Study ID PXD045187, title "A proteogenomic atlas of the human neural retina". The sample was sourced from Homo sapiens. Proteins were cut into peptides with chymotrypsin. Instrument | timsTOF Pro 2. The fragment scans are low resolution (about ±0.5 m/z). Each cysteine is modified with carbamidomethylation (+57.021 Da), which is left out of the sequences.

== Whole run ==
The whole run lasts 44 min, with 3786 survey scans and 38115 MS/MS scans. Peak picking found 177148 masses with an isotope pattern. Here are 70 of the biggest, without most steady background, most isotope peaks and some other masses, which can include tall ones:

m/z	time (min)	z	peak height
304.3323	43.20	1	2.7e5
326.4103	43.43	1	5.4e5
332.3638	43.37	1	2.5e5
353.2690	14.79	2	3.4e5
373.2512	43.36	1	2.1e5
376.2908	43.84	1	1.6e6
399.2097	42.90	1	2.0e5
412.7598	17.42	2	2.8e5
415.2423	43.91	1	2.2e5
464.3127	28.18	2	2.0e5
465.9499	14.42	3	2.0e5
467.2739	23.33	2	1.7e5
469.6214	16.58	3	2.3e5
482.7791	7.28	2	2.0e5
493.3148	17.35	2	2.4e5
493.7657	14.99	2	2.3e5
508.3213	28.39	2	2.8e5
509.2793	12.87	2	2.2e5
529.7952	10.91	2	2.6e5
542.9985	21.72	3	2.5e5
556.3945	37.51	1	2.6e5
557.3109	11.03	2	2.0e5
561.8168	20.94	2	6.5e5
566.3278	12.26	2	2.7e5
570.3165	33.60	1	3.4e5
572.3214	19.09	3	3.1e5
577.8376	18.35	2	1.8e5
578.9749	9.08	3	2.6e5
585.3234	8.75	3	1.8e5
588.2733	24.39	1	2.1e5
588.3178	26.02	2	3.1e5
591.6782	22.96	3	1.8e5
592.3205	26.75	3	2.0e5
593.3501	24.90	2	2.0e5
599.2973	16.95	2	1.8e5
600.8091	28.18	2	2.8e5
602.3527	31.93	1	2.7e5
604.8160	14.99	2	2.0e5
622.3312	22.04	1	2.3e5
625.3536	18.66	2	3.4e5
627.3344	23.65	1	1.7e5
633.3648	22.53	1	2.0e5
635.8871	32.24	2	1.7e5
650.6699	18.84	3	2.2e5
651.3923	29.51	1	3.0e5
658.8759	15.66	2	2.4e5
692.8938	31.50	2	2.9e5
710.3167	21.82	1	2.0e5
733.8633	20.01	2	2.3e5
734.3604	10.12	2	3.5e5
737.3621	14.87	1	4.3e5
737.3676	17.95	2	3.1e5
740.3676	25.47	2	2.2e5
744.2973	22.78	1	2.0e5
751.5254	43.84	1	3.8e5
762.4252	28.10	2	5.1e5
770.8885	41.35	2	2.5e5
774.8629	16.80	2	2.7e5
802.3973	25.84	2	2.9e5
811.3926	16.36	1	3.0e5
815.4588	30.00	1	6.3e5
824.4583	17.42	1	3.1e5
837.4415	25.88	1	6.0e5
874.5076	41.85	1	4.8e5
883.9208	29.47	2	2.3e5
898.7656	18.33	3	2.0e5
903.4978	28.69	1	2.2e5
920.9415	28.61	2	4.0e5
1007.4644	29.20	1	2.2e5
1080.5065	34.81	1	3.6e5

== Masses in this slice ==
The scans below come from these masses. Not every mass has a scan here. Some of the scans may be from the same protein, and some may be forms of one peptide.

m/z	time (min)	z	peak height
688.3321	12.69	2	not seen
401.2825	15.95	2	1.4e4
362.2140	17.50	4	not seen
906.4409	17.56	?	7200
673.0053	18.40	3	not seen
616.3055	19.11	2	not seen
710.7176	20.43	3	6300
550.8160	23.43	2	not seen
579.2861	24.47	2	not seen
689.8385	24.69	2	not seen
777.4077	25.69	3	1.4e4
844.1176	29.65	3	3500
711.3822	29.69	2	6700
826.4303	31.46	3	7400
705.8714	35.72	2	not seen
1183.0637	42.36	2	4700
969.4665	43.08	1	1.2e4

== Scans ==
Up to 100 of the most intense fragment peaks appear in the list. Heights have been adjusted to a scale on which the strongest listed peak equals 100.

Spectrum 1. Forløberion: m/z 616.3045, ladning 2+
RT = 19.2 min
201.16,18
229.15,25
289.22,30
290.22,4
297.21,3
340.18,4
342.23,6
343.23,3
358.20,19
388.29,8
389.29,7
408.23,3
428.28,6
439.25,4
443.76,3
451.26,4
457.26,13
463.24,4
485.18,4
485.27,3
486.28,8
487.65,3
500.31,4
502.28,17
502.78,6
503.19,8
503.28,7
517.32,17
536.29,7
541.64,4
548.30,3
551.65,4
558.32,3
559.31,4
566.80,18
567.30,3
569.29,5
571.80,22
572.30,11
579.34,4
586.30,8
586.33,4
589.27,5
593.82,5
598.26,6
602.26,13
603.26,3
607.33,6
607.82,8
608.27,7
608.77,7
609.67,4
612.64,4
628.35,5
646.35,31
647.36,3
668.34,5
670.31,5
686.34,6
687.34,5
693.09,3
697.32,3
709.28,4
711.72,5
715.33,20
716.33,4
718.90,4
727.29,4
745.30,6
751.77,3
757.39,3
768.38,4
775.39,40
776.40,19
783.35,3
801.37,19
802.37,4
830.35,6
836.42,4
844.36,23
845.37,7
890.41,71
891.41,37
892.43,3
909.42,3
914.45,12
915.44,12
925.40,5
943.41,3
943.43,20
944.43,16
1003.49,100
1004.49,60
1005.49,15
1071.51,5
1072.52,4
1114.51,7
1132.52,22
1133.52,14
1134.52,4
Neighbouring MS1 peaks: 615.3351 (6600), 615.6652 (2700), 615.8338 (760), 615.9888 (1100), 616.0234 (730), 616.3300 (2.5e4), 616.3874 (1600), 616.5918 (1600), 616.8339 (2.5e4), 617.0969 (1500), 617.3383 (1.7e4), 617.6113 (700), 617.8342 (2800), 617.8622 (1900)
Fragment assignments: y3 +KAA = 289.22, y4 +V = 388.29, y5 +E = 517.32, y6 +E = 646.35, y7 +E = 775.39, y8 +D = 890.41, y9 +L = 1003.49, y9++ = 502.28, y10 +E = 1132.52, y10++ = 566.80, b2 +VE = 229.15, b3 +L = 342.23, b4 +D = 457.26, b5 +E = 586.30, b6 +E = 715.33, b7 +E = 844.36, b8 +V = 943.43, b9 +K = 1071.51, b10++ +A = 571.80, y5-NH3 = 500.31, y6-H2O = 628.35, y7-H2O = 757.39, b4-H2O = 439.25, b6-H2O = 697.32, b8-H2O = 925.40, a2 = 201.16, a8 = 915.44, y6 13C = 647.36, b6 13C = 716.33, y7 13C = 776.40, b7 13C = 845.37, y8 13C = 891.41, y9 13C = 1004.49, b9 13C = 1072.52, y10 13C = 1133.52
Proposed peptide: VELDEEEVKAA
Posterior probability: 99%
Protein: Bcl-2-like protein 13 (BCL2L13, Q9BXK5)

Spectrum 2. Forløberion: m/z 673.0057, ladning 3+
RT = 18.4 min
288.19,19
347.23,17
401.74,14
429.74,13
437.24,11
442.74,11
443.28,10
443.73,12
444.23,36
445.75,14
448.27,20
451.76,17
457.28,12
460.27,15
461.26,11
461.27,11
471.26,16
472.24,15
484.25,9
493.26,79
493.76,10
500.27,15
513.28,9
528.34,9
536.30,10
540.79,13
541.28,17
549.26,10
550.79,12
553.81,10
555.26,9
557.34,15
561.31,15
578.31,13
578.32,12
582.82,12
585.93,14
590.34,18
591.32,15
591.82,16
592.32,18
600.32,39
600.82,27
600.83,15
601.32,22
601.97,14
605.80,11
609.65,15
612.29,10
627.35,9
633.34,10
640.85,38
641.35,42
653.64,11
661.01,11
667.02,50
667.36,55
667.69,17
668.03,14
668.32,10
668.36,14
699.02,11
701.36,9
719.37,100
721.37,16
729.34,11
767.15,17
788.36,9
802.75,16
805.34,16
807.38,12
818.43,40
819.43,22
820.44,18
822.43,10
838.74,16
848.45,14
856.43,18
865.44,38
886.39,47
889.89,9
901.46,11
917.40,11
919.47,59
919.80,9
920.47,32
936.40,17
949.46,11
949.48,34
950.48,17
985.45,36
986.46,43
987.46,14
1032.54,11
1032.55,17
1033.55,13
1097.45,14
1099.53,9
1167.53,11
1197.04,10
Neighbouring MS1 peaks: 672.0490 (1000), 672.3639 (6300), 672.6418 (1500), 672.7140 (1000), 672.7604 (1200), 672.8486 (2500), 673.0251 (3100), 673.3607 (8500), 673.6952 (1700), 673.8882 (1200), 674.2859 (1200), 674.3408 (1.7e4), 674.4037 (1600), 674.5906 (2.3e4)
Fragment assignments: y3 +PAT = 288.19, y6 +KSS = 590.34, y7 +E = 719.37, y8 +V = 818.43, y9 +T = 919.47, y9++ = 460.27, y10 +I = 1032.55, b4 = 444.23, b5 +P = 541.28, b8 +DTE = 886.39, b8++ = 443.73, b9 +V = 985.45, b9++ = 493.26, b11++ +IT = 600.32, b16++ = 865.44, b18++ +PA = 949.48, y7-H2O = 701.36, b12-H2O++ = 640.85, prec-H2O+++ = 667.36, y8 13C = 819.43, y10 13C = 1033.55
Proposed peptide: GTREPDTEVITVEKSSPAT
Posterior probability: 99%
Protein: Bcl-2-like protein 13 (BCL2L13, Q9BXK5)

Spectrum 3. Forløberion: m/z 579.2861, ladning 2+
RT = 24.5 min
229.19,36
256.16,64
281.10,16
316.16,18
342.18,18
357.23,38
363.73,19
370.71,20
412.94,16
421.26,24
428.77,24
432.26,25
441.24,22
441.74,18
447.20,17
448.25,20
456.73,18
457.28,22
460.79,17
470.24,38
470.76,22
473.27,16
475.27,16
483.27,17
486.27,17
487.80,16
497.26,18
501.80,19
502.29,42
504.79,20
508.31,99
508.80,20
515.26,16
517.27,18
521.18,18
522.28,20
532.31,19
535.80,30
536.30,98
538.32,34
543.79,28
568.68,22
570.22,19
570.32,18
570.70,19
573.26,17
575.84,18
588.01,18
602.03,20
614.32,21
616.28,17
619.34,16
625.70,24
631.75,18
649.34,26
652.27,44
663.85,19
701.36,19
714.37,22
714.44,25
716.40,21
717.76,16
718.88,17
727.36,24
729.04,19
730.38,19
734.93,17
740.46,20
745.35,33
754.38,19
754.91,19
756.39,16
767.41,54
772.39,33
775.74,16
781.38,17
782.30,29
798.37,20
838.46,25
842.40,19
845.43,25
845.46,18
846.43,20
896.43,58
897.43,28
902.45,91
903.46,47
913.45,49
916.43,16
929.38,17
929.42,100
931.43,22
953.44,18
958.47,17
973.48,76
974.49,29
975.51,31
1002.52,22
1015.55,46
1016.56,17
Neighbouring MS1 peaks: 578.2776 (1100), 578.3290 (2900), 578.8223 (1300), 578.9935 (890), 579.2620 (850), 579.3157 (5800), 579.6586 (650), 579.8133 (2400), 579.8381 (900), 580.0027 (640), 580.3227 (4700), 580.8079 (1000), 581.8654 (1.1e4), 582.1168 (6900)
Fragment assignments: y2 +PL = 229.19, y4 +PM = 457.28, y6 +MK = 716.40, y7 +E = 845.43, y8 +G = 902.45, y9 +A = 973.48, y10++ +P = 535.80, b3 +SPA = 256.16, b6 +GEM = 573.26, b7 +K = 701.36, b8 +P = 798.37, b9 +M = 929.42, y3-H2O = 342.18, b8-NH3 = 781.38, prec-H2O++ = 570.22, y8 13C = 903.46, y9 13C = 974.49
Proposed peptide: SPAGEMKPMPL
Posterior probability: 99%
Protein: Bcl-2-like protein 13 (BCL2L13, Q9BXK5)

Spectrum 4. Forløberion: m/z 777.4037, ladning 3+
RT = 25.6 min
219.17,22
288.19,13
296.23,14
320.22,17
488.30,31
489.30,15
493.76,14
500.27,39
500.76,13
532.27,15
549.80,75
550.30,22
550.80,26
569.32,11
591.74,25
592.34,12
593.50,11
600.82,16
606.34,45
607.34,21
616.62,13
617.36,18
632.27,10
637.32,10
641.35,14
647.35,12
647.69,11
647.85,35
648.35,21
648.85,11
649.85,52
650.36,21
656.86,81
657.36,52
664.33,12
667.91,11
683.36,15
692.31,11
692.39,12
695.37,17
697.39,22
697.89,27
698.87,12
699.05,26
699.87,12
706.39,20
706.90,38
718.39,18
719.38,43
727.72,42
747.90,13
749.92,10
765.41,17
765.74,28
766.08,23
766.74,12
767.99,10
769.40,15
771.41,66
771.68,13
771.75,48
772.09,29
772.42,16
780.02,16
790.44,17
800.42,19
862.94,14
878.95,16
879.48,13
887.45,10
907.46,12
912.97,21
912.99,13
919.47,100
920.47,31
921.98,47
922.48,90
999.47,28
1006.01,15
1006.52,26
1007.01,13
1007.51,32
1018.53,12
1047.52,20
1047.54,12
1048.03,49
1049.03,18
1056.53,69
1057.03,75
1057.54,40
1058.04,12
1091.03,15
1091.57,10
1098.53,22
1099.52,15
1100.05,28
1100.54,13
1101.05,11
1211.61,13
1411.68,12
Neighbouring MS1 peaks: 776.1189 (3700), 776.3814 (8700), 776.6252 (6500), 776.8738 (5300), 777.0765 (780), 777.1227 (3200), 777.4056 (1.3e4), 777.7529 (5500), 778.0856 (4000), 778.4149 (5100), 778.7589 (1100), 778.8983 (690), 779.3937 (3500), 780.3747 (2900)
Fragment assignments: y2 +SL = 219.17, y3 +T = 320.22, y5 +PA = 488.30, y8 +KSS = 790.44, y9 +E = 919.47, y10 +V = 1018.53, y17++ = 887.45, b7 = 769.40, b9 +TE = 999.47, b9++ = 500.27, b10 +V = 1098.53, b10++ = 549.80, b11 +I = 1211.61, b11++ = 606.34, b12++ +T = 656.86, b13 +V = 1411.68, b13++ = 706.39, b17++ = 921.98, b19++ +PA = 1006.01, b20++ +T = 1057.03, b6-NH3 = 637.32, b21++ or y21-H2O++ = 1100.05, prec-H2O+++ = 771.75, y9 13C = 920.47, b10 13C = 1099.52
Proposed peptide: LGTREPDTEVITVEKSSPATSL
Posterior probability: 99%
Protein: Bcl-2-like protein 13 (BCL2L13, Q9BXK5)

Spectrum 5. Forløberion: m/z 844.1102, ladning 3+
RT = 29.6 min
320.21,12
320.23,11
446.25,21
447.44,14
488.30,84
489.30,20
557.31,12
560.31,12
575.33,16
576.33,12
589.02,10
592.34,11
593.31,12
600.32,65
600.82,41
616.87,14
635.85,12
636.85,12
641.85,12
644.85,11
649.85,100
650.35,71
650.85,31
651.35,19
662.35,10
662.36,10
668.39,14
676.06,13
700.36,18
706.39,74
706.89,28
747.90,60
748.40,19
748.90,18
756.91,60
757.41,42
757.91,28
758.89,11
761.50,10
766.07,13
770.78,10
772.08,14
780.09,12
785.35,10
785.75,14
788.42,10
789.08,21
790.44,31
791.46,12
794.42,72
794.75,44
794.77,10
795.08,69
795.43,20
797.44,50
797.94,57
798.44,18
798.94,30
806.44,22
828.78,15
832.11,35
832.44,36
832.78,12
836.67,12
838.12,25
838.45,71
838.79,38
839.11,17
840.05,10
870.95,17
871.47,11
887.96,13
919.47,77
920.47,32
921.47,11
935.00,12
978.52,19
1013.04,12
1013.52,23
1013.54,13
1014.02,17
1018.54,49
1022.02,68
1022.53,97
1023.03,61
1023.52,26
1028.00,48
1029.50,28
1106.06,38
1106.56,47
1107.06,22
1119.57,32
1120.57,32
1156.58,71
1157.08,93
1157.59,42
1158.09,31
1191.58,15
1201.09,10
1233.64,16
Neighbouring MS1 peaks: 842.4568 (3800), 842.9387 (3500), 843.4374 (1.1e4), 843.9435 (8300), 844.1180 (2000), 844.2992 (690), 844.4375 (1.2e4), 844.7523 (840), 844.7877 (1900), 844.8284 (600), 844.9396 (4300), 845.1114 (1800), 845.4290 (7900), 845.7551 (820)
Relative to scan 4, this peptide measures about 200.12 Da heavier. Shared peaks include scan 4's y3, y5, y8, y9 and y10. Moved by the same mass, divided by the ion's charge: scan 4's b10++ to 649.85 (b12++ here), b11++ to 706.39 (b13++ here), b12++ to 756.91 (b14++ here), b13++ to 806.44 (b15++ here), b17++ to 1022.53 (b19++ here).
Fragment assignments: y3 +TSL = 320.21, y5 +PA = 488.30, y6 +S = 575.33, y7 +S = 662.35, y8 +K = 790.44, y9 +E = 919.47, y10 +V = 1018.54, y11 +T = 1119.57, y12++ +I = 616.87, b7 = 757.41, b12++ = 649.85, b13++ +I = 706.39, b14++ +T = 756.91, b15++ +V = 806.44, b16++ +E = 870.95, b17++ +K = 935.00, b18++ +S = 978.52, b19++ +S = 1022.53, b21++ +PA = 1106.56, b22++ +T = 1156.58, y6-H2O = 557.31, prec-H2O+++ = 838.45, y5 13C = 489.30, y8 13C = 791.46, y9 13C = 920.47
Proposed peptide: SLLGTREPDTEVITVEKSSPATSL
Posterior probability: 99%
Protein: Bcl-2-like protein 13 (BCL2L13, Q9BXK5)

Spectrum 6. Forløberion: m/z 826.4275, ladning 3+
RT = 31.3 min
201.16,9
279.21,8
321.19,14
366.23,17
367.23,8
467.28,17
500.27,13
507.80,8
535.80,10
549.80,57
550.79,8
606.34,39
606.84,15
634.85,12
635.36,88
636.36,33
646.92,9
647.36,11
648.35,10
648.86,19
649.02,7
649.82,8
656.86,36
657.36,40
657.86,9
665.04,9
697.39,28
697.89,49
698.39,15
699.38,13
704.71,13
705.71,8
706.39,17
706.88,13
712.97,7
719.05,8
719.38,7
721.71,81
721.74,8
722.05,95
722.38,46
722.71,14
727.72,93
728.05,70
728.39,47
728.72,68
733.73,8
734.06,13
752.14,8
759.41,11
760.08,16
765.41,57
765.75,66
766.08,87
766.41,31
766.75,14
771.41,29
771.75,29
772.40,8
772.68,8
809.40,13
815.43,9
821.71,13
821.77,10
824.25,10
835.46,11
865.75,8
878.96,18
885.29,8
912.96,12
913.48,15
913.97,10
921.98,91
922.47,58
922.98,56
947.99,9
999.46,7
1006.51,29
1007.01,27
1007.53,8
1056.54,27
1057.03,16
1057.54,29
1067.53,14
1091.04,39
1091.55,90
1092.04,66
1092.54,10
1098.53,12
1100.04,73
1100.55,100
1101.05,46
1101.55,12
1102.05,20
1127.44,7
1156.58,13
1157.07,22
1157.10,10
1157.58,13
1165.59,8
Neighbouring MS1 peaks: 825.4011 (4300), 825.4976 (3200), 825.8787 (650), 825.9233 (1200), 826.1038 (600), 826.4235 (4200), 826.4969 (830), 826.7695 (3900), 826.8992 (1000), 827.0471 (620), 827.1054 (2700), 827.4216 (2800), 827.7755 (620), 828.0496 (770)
Against scan 4, the neutral mass is about 147.07 Da heavier. Recurring here: that scan's b10, b10++, b11++, b12++, b13++, b17++, b19++ and b20++. Shifted by that mass: scan 4's y2 to 366.23 (y3 here), y3 to 467.28 (y4 here), y5 to 635.36 (y6 here), y10 to 1165.59 (y11 here).
Fragment assignments: y2 +LF = 279.21, y3 +S = 366.23, y4 +T = 467.28, y6 +PA = 635.36, y7 +S = 722.38, y8 +S = 809.40, y11 +VEK = 1165.59, b9 = 999.46, b9++ = 500.27, b10 +V = 1098.53, b10++ = 549.80, b11++ +I = 606.34, b12++ +T = 656.86, b13++ +V = 706.39, b17++ = 921.98, b19++ +PA = 1006.51, b20++ +T = 1056.54, b21++ +S = 1100.55, b22++ +L = 1157.07, y17++ or b17-H2O++ = 912.96, y6 13C = 636.36
Proposed peptide: LGTREPDTEVITVEKSSPATSLF
Posterior probability: 99%
Protein: Bcl-2-like protein 13 (BCL2L13, Q9BXK5)

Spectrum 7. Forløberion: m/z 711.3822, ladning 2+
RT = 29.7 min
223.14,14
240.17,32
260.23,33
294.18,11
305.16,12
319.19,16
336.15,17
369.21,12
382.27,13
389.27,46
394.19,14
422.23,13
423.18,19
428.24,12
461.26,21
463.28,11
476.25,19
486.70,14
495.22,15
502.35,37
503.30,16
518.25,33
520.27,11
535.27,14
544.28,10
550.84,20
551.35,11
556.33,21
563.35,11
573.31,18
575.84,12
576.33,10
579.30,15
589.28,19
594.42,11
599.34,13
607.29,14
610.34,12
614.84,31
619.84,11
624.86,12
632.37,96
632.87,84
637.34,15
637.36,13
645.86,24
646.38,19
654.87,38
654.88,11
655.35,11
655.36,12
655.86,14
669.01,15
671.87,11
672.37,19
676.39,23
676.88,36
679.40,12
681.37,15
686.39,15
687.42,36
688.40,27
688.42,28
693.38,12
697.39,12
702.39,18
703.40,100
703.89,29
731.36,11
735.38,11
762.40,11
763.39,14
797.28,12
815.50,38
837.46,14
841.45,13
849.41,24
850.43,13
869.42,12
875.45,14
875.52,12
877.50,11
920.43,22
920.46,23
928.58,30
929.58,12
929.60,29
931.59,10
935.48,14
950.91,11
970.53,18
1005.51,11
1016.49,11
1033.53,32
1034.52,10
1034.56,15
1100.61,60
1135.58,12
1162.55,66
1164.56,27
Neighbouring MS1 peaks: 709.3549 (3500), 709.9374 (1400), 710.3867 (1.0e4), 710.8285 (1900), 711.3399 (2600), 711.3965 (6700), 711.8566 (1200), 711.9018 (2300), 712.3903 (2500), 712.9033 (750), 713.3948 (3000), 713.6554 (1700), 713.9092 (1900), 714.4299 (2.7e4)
Fragment assignments: y2 +KL = 260.23, y3 +E = 389.27, y4 +I = 502.35, y5 +A = 573.31, y6 +N = 687.42, y7 +K = 815.50, y8 +L = 928.58, y10 +GD = 1100.61, y10++ = 550.84, y11++ +Y = 632.37, b6 = 607.29, b7 +K = 735.38, b8 +N = 849.41, b9 +A = 920.46, b10 +I = 1033.53, b11 +E = 1162.55, y5-NH3 = 556.33, b5-H2O = 476.25, b6-H2O = 589.28, b10-NH3 = 1016.49, a3 = 294.18, prec-H2O++ = 702.39, y4 13C = 503.30, b8 13C = 850.43, y8 13C = 929.58, b10 13C = 1034.52
Proposed peptide: ASYGDLKNAIEKL
Posterior probability: 99%
Protein: Serine/arginine-rich splicing factor 5 (SRSF5, Q13243)

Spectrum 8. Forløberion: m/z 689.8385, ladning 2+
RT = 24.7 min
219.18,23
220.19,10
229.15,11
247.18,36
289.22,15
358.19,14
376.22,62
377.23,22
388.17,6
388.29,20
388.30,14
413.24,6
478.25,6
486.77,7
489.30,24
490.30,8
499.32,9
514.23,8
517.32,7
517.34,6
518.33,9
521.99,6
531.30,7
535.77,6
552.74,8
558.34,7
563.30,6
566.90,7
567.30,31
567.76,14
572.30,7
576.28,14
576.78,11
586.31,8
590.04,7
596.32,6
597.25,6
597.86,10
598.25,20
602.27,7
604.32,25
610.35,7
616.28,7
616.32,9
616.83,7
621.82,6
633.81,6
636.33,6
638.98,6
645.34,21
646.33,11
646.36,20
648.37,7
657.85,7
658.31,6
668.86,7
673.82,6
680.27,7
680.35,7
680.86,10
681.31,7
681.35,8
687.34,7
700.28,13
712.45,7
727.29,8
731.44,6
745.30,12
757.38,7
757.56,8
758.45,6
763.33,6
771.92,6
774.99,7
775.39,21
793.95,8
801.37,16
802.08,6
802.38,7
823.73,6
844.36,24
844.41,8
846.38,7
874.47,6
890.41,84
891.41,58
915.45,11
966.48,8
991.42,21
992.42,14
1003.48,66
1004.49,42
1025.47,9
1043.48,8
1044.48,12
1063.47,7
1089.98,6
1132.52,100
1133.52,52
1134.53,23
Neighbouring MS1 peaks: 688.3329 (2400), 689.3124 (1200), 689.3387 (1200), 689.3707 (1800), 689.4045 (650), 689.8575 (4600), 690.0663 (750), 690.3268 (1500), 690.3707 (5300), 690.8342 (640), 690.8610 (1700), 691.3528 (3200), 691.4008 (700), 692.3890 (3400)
Relative to scan 1, the neutral mass is about 147.07 Da heavier. Recurring here: that scan's y3, y4, y5, y6, y7, y8, y9 and y10. Shifted by that mass, divided by the ion's charge: scan 1's b2 to 376.22 (b3 here), b3 to 489.30 (b4 here), b4 to 604.32 (b5 here), b7 to 991.42 (b8 here), b10++ to 645.34 (b11++ here).
Fragment assignments: y3 +KAA = 289.22, y4 +V = 388.29, y5 +E = 517.32, y6 +E = 646.36, y7 +E = 775.39, y8 +D = 890.41, y9 +L = 1003.48, y10 +E = 1132.52, y11++ +V = 616.32, b2 +FV = 247.18, b3 +E = 376.22, b4 +L = 489.30, b5 +D = 604.32, b8 +EEE = 991.42, b11++ +VKA = 645.34, y5-H2O = 499.32, y7-H2O = 757.38, b2-H2O = 229.15, b3-H2O = 358.19, b5-H2O = 586.31, b7-H2O = 844.36, a2 = 219.18, a5 = 576.28, prec-H2O++ = 680.86, b3 13C = 377.23, b4 13C = 490.30, y8 13C = 891.41, b8 13C = 992.42, y9 13C = 1004.49, y10 13C = 1133.52
Proposed peptide: FVELDEEEVKAA
Posterior probability: 99%
Protein: Bcl-2-like protein 13 (BCL2L13, Q9BXK5)

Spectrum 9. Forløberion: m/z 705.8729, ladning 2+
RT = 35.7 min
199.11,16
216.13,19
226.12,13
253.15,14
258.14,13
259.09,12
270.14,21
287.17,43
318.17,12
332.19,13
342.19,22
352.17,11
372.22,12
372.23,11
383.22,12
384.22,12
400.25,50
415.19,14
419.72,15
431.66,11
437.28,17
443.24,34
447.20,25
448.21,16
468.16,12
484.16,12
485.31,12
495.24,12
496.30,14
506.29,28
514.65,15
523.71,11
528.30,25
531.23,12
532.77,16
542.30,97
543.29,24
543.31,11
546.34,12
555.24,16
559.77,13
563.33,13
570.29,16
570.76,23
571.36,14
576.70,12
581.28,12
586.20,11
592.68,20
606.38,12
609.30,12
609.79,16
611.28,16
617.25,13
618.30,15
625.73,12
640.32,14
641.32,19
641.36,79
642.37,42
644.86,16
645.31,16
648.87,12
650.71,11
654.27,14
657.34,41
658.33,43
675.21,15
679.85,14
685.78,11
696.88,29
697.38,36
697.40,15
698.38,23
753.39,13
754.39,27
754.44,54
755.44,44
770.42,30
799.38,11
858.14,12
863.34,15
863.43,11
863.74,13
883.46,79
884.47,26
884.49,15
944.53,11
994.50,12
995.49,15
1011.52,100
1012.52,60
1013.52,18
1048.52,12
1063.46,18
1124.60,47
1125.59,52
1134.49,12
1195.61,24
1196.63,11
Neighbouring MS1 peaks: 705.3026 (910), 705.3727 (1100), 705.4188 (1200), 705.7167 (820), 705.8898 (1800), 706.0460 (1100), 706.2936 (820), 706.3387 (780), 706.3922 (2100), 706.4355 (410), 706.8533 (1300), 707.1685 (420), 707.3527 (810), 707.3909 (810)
Fragment assignments: y2 +HW = 342.19, y3 +T = 443.24, y4 +V = 542.30, y5 +V = 641.36, y6 +I = 754.44, y7 +E = 883.46, y8 +Q = 1011.52, y8++ = 506.29, y9 +I = 1124.60, y10 +A = 1195.61, y11++ +T = 648.87, b2 +NT = 216.13, b3 +A = 287.17, b4 +I = 400.25, b5 +Q = 528.30, b6 +E = 657.34, b7 +I = 770.42, y8-NH3 = 994.50, b2-NH3 = 199.11, b3-NH3 = 270.14, b4-NH3 = 383.22, b6-NH3 = 640.32, b7-NH3 = 753.39, a4 = 372.22, prec-H2O++ = 696.88, y4 13C = 543.29, y5 13C = 642.37, y7 13C = 884.47, y8 13C = 1012.52, y10 13C = 1196.63
Proposed peptide: NTAIQEIVVTHW
Posterior probability: 99%
Protein: Endoribonuclease LACTB2 (LACTB2, Q53H82)

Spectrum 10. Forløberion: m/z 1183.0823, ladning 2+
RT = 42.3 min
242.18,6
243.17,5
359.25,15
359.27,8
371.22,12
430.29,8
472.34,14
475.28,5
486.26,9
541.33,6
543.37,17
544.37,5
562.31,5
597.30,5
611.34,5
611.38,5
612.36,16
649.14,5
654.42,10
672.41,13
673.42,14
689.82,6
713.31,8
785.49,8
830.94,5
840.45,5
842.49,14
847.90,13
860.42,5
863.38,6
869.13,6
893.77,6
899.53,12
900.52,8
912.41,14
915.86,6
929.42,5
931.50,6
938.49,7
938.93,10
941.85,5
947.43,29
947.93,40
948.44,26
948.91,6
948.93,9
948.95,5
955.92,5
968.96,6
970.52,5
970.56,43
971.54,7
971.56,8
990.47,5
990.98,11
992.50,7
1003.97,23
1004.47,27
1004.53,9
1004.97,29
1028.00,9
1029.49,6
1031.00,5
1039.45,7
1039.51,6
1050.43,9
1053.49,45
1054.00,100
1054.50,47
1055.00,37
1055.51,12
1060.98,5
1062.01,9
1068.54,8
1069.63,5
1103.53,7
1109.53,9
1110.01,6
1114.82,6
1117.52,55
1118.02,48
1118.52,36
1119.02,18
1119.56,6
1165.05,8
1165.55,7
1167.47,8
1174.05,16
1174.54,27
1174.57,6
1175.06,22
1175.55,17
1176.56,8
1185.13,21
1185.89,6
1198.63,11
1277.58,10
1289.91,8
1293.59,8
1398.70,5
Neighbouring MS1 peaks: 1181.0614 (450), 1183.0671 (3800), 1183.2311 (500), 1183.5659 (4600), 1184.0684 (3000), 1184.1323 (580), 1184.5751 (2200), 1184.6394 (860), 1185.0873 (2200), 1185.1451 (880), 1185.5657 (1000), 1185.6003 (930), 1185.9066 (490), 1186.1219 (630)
Fragment assignments: y3 +VQL = 359.25, y4 +I = 472.34, y5 +A = 543.37, y6 +E = 672.41, y7 +I = 785.49, y8 +G = 842.49, y9 +G = 899.53, y10 +A = 970.56, y12 +EV = 1198.63, y14 +AE = 1398.70, y20++ = 1054.50, b5 = 486.26, b11 = 1167.47, b19++ = 947.93, b21++ +IV = 1053.49, b22++ +Q = 1117.52, y2-H2O = 242.18, y6-H2O = 654.42, prec-H2O++ = 1174.05, y5 13C = 544.37, y9 13C = 900.52, y10 13C = 971.54
Proposed peptide: VGTNNHENTAEEVAGGIEAIVQL
Posterior probability: 99%
Protein: Platelet-activating factor acetylhydrolase IB subunit alpha2 (PAFAH1B2, P68402)

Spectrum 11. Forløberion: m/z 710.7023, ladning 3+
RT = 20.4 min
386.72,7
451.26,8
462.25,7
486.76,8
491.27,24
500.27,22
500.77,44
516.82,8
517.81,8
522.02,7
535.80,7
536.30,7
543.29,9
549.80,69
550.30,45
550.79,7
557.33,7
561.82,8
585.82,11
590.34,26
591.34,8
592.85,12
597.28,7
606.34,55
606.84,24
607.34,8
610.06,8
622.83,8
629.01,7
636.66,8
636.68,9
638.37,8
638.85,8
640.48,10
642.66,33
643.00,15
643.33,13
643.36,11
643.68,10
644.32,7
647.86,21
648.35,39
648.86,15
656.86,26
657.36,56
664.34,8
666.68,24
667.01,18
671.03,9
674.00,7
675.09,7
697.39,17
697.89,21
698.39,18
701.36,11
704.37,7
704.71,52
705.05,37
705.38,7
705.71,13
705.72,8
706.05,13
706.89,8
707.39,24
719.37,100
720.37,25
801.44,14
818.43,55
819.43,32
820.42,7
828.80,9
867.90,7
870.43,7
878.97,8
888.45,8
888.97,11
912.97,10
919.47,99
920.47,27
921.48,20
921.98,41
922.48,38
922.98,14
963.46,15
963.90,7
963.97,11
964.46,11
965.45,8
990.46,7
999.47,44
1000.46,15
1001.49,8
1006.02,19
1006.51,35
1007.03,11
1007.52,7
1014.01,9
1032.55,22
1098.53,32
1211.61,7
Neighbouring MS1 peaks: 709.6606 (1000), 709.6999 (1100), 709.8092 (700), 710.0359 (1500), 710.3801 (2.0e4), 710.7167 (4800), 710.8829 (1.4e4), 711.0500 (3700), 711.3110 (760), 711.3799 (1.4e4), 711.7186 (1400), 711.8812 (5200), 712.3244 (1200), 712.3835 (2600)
Compared with scan 2, the neutral mass is about 113.09 Da heavier. The peaks in common include that scan's y6, y7, y8, y9 and y10. Shifted by that mass, divided by the ion's charge: scan 2's b4 to 557.33 (b5 here), b8 to 999.47 (b9 here), b8++ to 500.27 (b9++ here), b9 to 1098.53 (b10 here), b9++ to 549.80 (b10++ here).
Fragment assignments: y5 = 462.25, y6 +K = 590.34, y7 +E = 719.37, y8 +V = 818.43, y9 +T = 919.47, y10 +I = 1032.55, y10++ = 516.82, b5 = 557.33, b8 +PDT = 870.43, b9 +E = 999.47, b9++ = 500.27, b10 +V = 1098.53, b10++ = 549.80, b11 +I = 1211.61, b11++ = 606.34, b12++ +T = 656.86, b17++ = 921.98, b19++ +PA = 1006.51, y7-H2O = 701.36, y8-NH3 = 801.44, b11-H2O++ = 597.28, b13-H2O++ = 697.39, b17-H2O++ = 912.97, prec-H2O+++ = 704.71, y6 13C = 591.34, y7 13C = 720.37, y8 13C = 819.43, y9 13C = 920.47, b9 13C = 1000.46
Proposed peptide: LGTREPDTEVITVEKSSPAT
Posterior probability: 99%
Protein: Bcl-2-like protein 13 (BCL2L13, Q9BXK5)

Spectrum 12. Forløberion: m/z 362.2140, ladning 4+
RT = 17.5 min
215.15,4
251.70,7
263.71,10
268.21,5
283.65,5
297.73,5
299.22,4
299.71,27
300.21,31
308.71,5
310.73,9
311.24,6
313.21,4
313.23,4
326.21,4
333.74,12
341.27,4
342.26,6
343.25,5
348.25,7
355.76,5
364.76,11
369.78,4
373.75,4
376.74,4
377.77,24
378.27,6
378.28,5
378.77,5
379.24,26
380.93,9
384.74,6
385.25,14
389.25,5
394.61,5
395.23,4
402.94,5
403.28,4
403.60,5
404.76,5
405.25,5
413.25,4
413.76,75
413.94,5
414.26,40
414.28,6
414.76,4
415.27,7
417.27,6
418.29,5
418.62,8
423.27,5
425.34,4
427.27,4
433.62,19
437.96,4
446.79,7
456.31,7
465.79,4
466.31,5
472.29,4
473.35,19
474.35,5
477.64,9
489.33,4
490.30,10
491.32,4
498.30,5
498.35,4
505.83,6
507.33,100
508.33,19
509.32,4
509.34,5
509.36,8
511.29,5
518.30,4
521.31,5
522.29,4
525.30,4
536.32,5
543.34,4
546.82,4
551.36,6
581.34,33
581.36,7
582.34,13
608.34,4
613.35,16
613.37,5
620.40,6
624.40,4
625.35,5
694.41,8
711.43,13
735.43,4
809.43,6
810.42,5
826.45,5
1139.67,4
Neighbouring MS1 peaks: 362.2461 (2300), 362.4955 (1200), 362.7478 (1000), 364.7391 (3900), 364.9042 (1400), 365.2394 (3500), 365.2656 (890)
Fragment assignments: y3 +RGF = 379.24, y4 +K = 507.33, y5 +L = 620.40, y5++ = 310.73, y6 +D = 735.43, b5++ = 299.71, b6 +I = 711.43, b7 +D = 826.45, b7++ = 413.76, y4-NH3 = 490.30, y8-H2O++ = 473.35, b5-NH3 = 581.34, y4 13C = 508.33
Proposed peptide: GRIRDIDLKRGF
Posterior probability: 98%
Protein: Serine/arginine-rich splicing factor 5 (SRSF5, Q13243)

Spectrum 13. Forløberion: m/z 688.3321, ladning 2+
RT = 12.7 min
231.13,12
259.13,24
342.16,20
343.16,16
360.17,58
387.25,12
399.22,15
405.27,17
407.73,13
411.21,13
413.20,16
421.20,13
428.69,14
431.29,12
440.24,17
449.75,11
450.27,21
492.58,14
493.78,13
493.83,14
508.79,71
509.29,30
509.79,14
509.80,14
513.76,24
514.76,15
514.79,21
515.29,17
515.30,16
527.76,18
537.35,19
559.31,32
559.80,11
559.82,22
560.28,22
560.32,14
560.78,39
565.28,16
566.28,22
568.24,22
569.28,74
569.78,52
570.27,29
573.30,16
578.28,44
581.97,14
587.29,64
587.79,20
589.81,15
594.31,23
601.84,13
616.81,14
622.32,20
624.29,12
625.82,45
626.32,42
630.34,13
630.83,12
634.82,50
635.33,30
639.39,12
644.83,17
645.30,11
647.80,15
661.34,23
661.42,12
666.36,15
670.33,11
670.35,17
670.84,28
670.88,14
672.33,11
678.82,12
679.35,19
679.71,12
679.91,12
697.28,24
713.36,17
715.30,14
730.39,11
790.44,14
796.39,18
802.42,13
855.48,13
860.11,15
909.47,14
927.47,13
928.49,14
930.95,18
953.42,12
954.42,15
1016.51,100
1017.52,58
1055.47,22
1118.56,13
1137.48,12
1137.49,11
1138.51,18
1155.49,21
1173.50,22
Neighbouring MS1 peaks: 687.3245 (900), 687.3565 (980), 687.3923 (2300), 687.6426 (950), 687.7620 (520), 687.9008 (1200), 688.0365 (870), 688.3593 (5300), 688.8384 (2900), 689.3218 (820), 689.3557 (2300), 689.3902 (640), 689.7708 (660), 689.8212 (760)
Fragment assignments: y4 = 405.27, y6 +KQ = 661.34, y7 +E = 790.44, y9 +PE = 1016.51, y9++ = 508.79, y10++ +T = 559.31, b2 +EE = 259.13, b3 +T = 360.17, b6 +PEE = 715.30, b10 = 1173.50, b10++ = 587.29, y5-H2O = 515.29, b3-H2O = 342.16, b5-H2O = 568.24, b6-H2O = 697.28, b8-H2O = 953.42, b8-NH3 = 954.42, b9-NH3 = 1055.47, b10-H2O = 1155.49, a2 = 231.13, prec-H2O++ = 679.35, y9 13C = 1017.52
Proposed peptide: EETPEEKQTTIA
Posterior probability: 95%
Protein: Platelet-activating factor acetylhydrolase IB subunit alpha2 (PAFAH1B2, P68402)

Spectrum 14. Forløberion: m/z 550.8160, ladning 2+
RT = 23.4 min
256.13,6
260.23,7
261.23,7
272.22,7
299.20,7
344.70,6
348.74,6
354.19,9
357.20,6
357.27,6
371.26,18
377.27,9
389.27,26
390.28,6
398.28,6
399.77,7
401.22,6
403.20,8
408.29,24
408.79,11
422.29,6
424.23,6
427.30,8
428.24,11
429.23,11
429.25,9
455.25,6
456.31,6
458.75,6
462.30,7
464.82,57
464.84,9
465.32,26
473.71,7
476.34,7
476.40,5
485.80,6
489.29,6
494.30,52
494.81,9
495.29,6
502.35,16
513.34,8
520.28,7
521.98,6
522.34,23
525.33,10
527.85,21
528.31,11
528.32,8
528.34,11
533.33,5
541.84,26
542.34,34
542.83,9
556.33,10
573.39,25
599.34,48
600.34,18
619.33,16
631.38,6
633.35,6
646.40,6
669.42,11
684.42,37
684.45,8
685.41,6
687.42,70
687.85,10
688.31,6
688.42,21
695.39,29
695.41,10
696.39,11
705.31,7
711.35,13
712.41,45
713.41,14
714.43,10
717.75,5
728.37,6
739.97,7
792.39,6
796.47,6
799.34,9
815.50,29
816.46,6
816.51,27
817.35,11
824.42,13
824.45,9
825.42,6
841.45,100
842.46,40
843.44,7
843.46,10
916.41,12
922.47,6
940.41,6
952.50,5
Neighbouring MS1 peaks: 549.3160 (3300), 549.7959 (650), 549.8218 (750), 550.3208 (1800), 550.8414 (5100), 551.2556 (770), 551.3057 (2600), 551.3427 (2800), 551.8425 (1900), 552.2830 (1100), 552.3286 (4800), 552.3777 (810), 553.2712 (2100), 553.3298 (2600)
Relative to scan 7, the neutral mass is about 321.13 Da lighter. Recurring here: scan 7's y2, y3, y4, y5, y6 and y7. Shifted by that mass: that scan's b8 to 528.34 (b5 here), b9 to 599.34 (b6 here), b10 to 712.41 (b7 here), b11 to 841.45 (b8 here).
Fragment assignments: y2 +KL = 260.23, y3 +E = 389.27, y4 +I = 502.35, y5 +A = 573.39, y6 +N = 687.42, y7 +K = 815.50, y7++ = 408.29, y8++ +L = 464.82, y9++ +D = 522.34, b5 = 528.34, b6 +A = 599.34, b7 +I = 712.41, b8 +E = 841.45, y3-H2O = 371.26, y5-NH3 = 556.33, y6-H2O = 669.42, b7-NH3 = 695.39, b8-NH3 = 824.42, b9-NH3 = 952.50, a7 = 684.45, prec-H2O++ = 541.84, y3 13C = 390.28, b6 13C = 600.34, b7 13C = 713.41, y7 13C = 816.46, b8 13C = 842.46
Proposed peptide: GDLKNAIEKL
Posterior probability: 99%
Protein: Serine/arginine-rich splicing factor 5 (SRSF5, Q13243)

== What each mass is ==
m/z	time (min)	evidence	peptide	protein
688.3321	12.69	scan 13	EETPEEKQTTIA	PAFAH1B2
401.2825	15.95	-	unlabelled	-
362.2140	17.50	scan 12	GRIRDIDLKRGF	SRSF5
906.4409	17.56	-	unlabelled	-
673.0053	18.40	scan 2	GTREPDTEVITVEKSSPAT	BCL2L13
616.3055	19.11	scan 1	VELDEEEVKAA	BCL2L13
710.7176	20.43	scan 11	LGTREPDTEVITVEKSSPAT	BCL2L13
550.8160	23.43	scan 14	GDLKNAIEKL	SRSF5
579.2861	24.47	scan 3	SPAGEMKPMPL	BCL2L13
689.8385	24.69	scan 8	FVELDEEEVKAA	BCL2L13
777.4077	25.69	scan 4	LGTREPDTEVITVEKSSPATSL	BCL2L13
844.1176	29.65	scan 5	SLLGTREPDTEVITVEKSSPATSL	BCL2L13
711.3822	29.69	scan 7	ASYGDLKNAIEKL	SRSF5
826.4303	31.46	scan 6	LGTREPDTEVITVEKSSPATSLF	BCL2L13
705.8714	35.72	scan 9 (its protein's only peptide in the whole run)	NTAIQEIVVTHW	LACTB2 (rests on one peptide)
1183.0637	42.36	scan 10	VGTNNHENTAEEVAGGIEAIVQL	PAFAH1B2
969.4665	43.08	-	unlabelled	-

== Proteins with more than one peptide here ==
- Scans 1, 2, 3, 4, 5, 6, 8 and 11: 8 peptides of Bcl-2-like protein 13 (BCL2L13, Q9BXK5). These scans cover residues 353-388 and 444-454 of its 485 residues.
- Scans 7, 12 and 14: 3 peptides of Serine/arginine-rich splicing factor 5 (SRSF5, Q13243). These scans cover residues 28-39 and 152-164 of its 272 residues.
- Scans 10 and 13: 2 peptides of Platelet-activating factor acetylhydrolase IB subunit alpha2 (PAFAH1B2, P68402). These scans cover residues 102-124 and 218-229 of its 229 residues.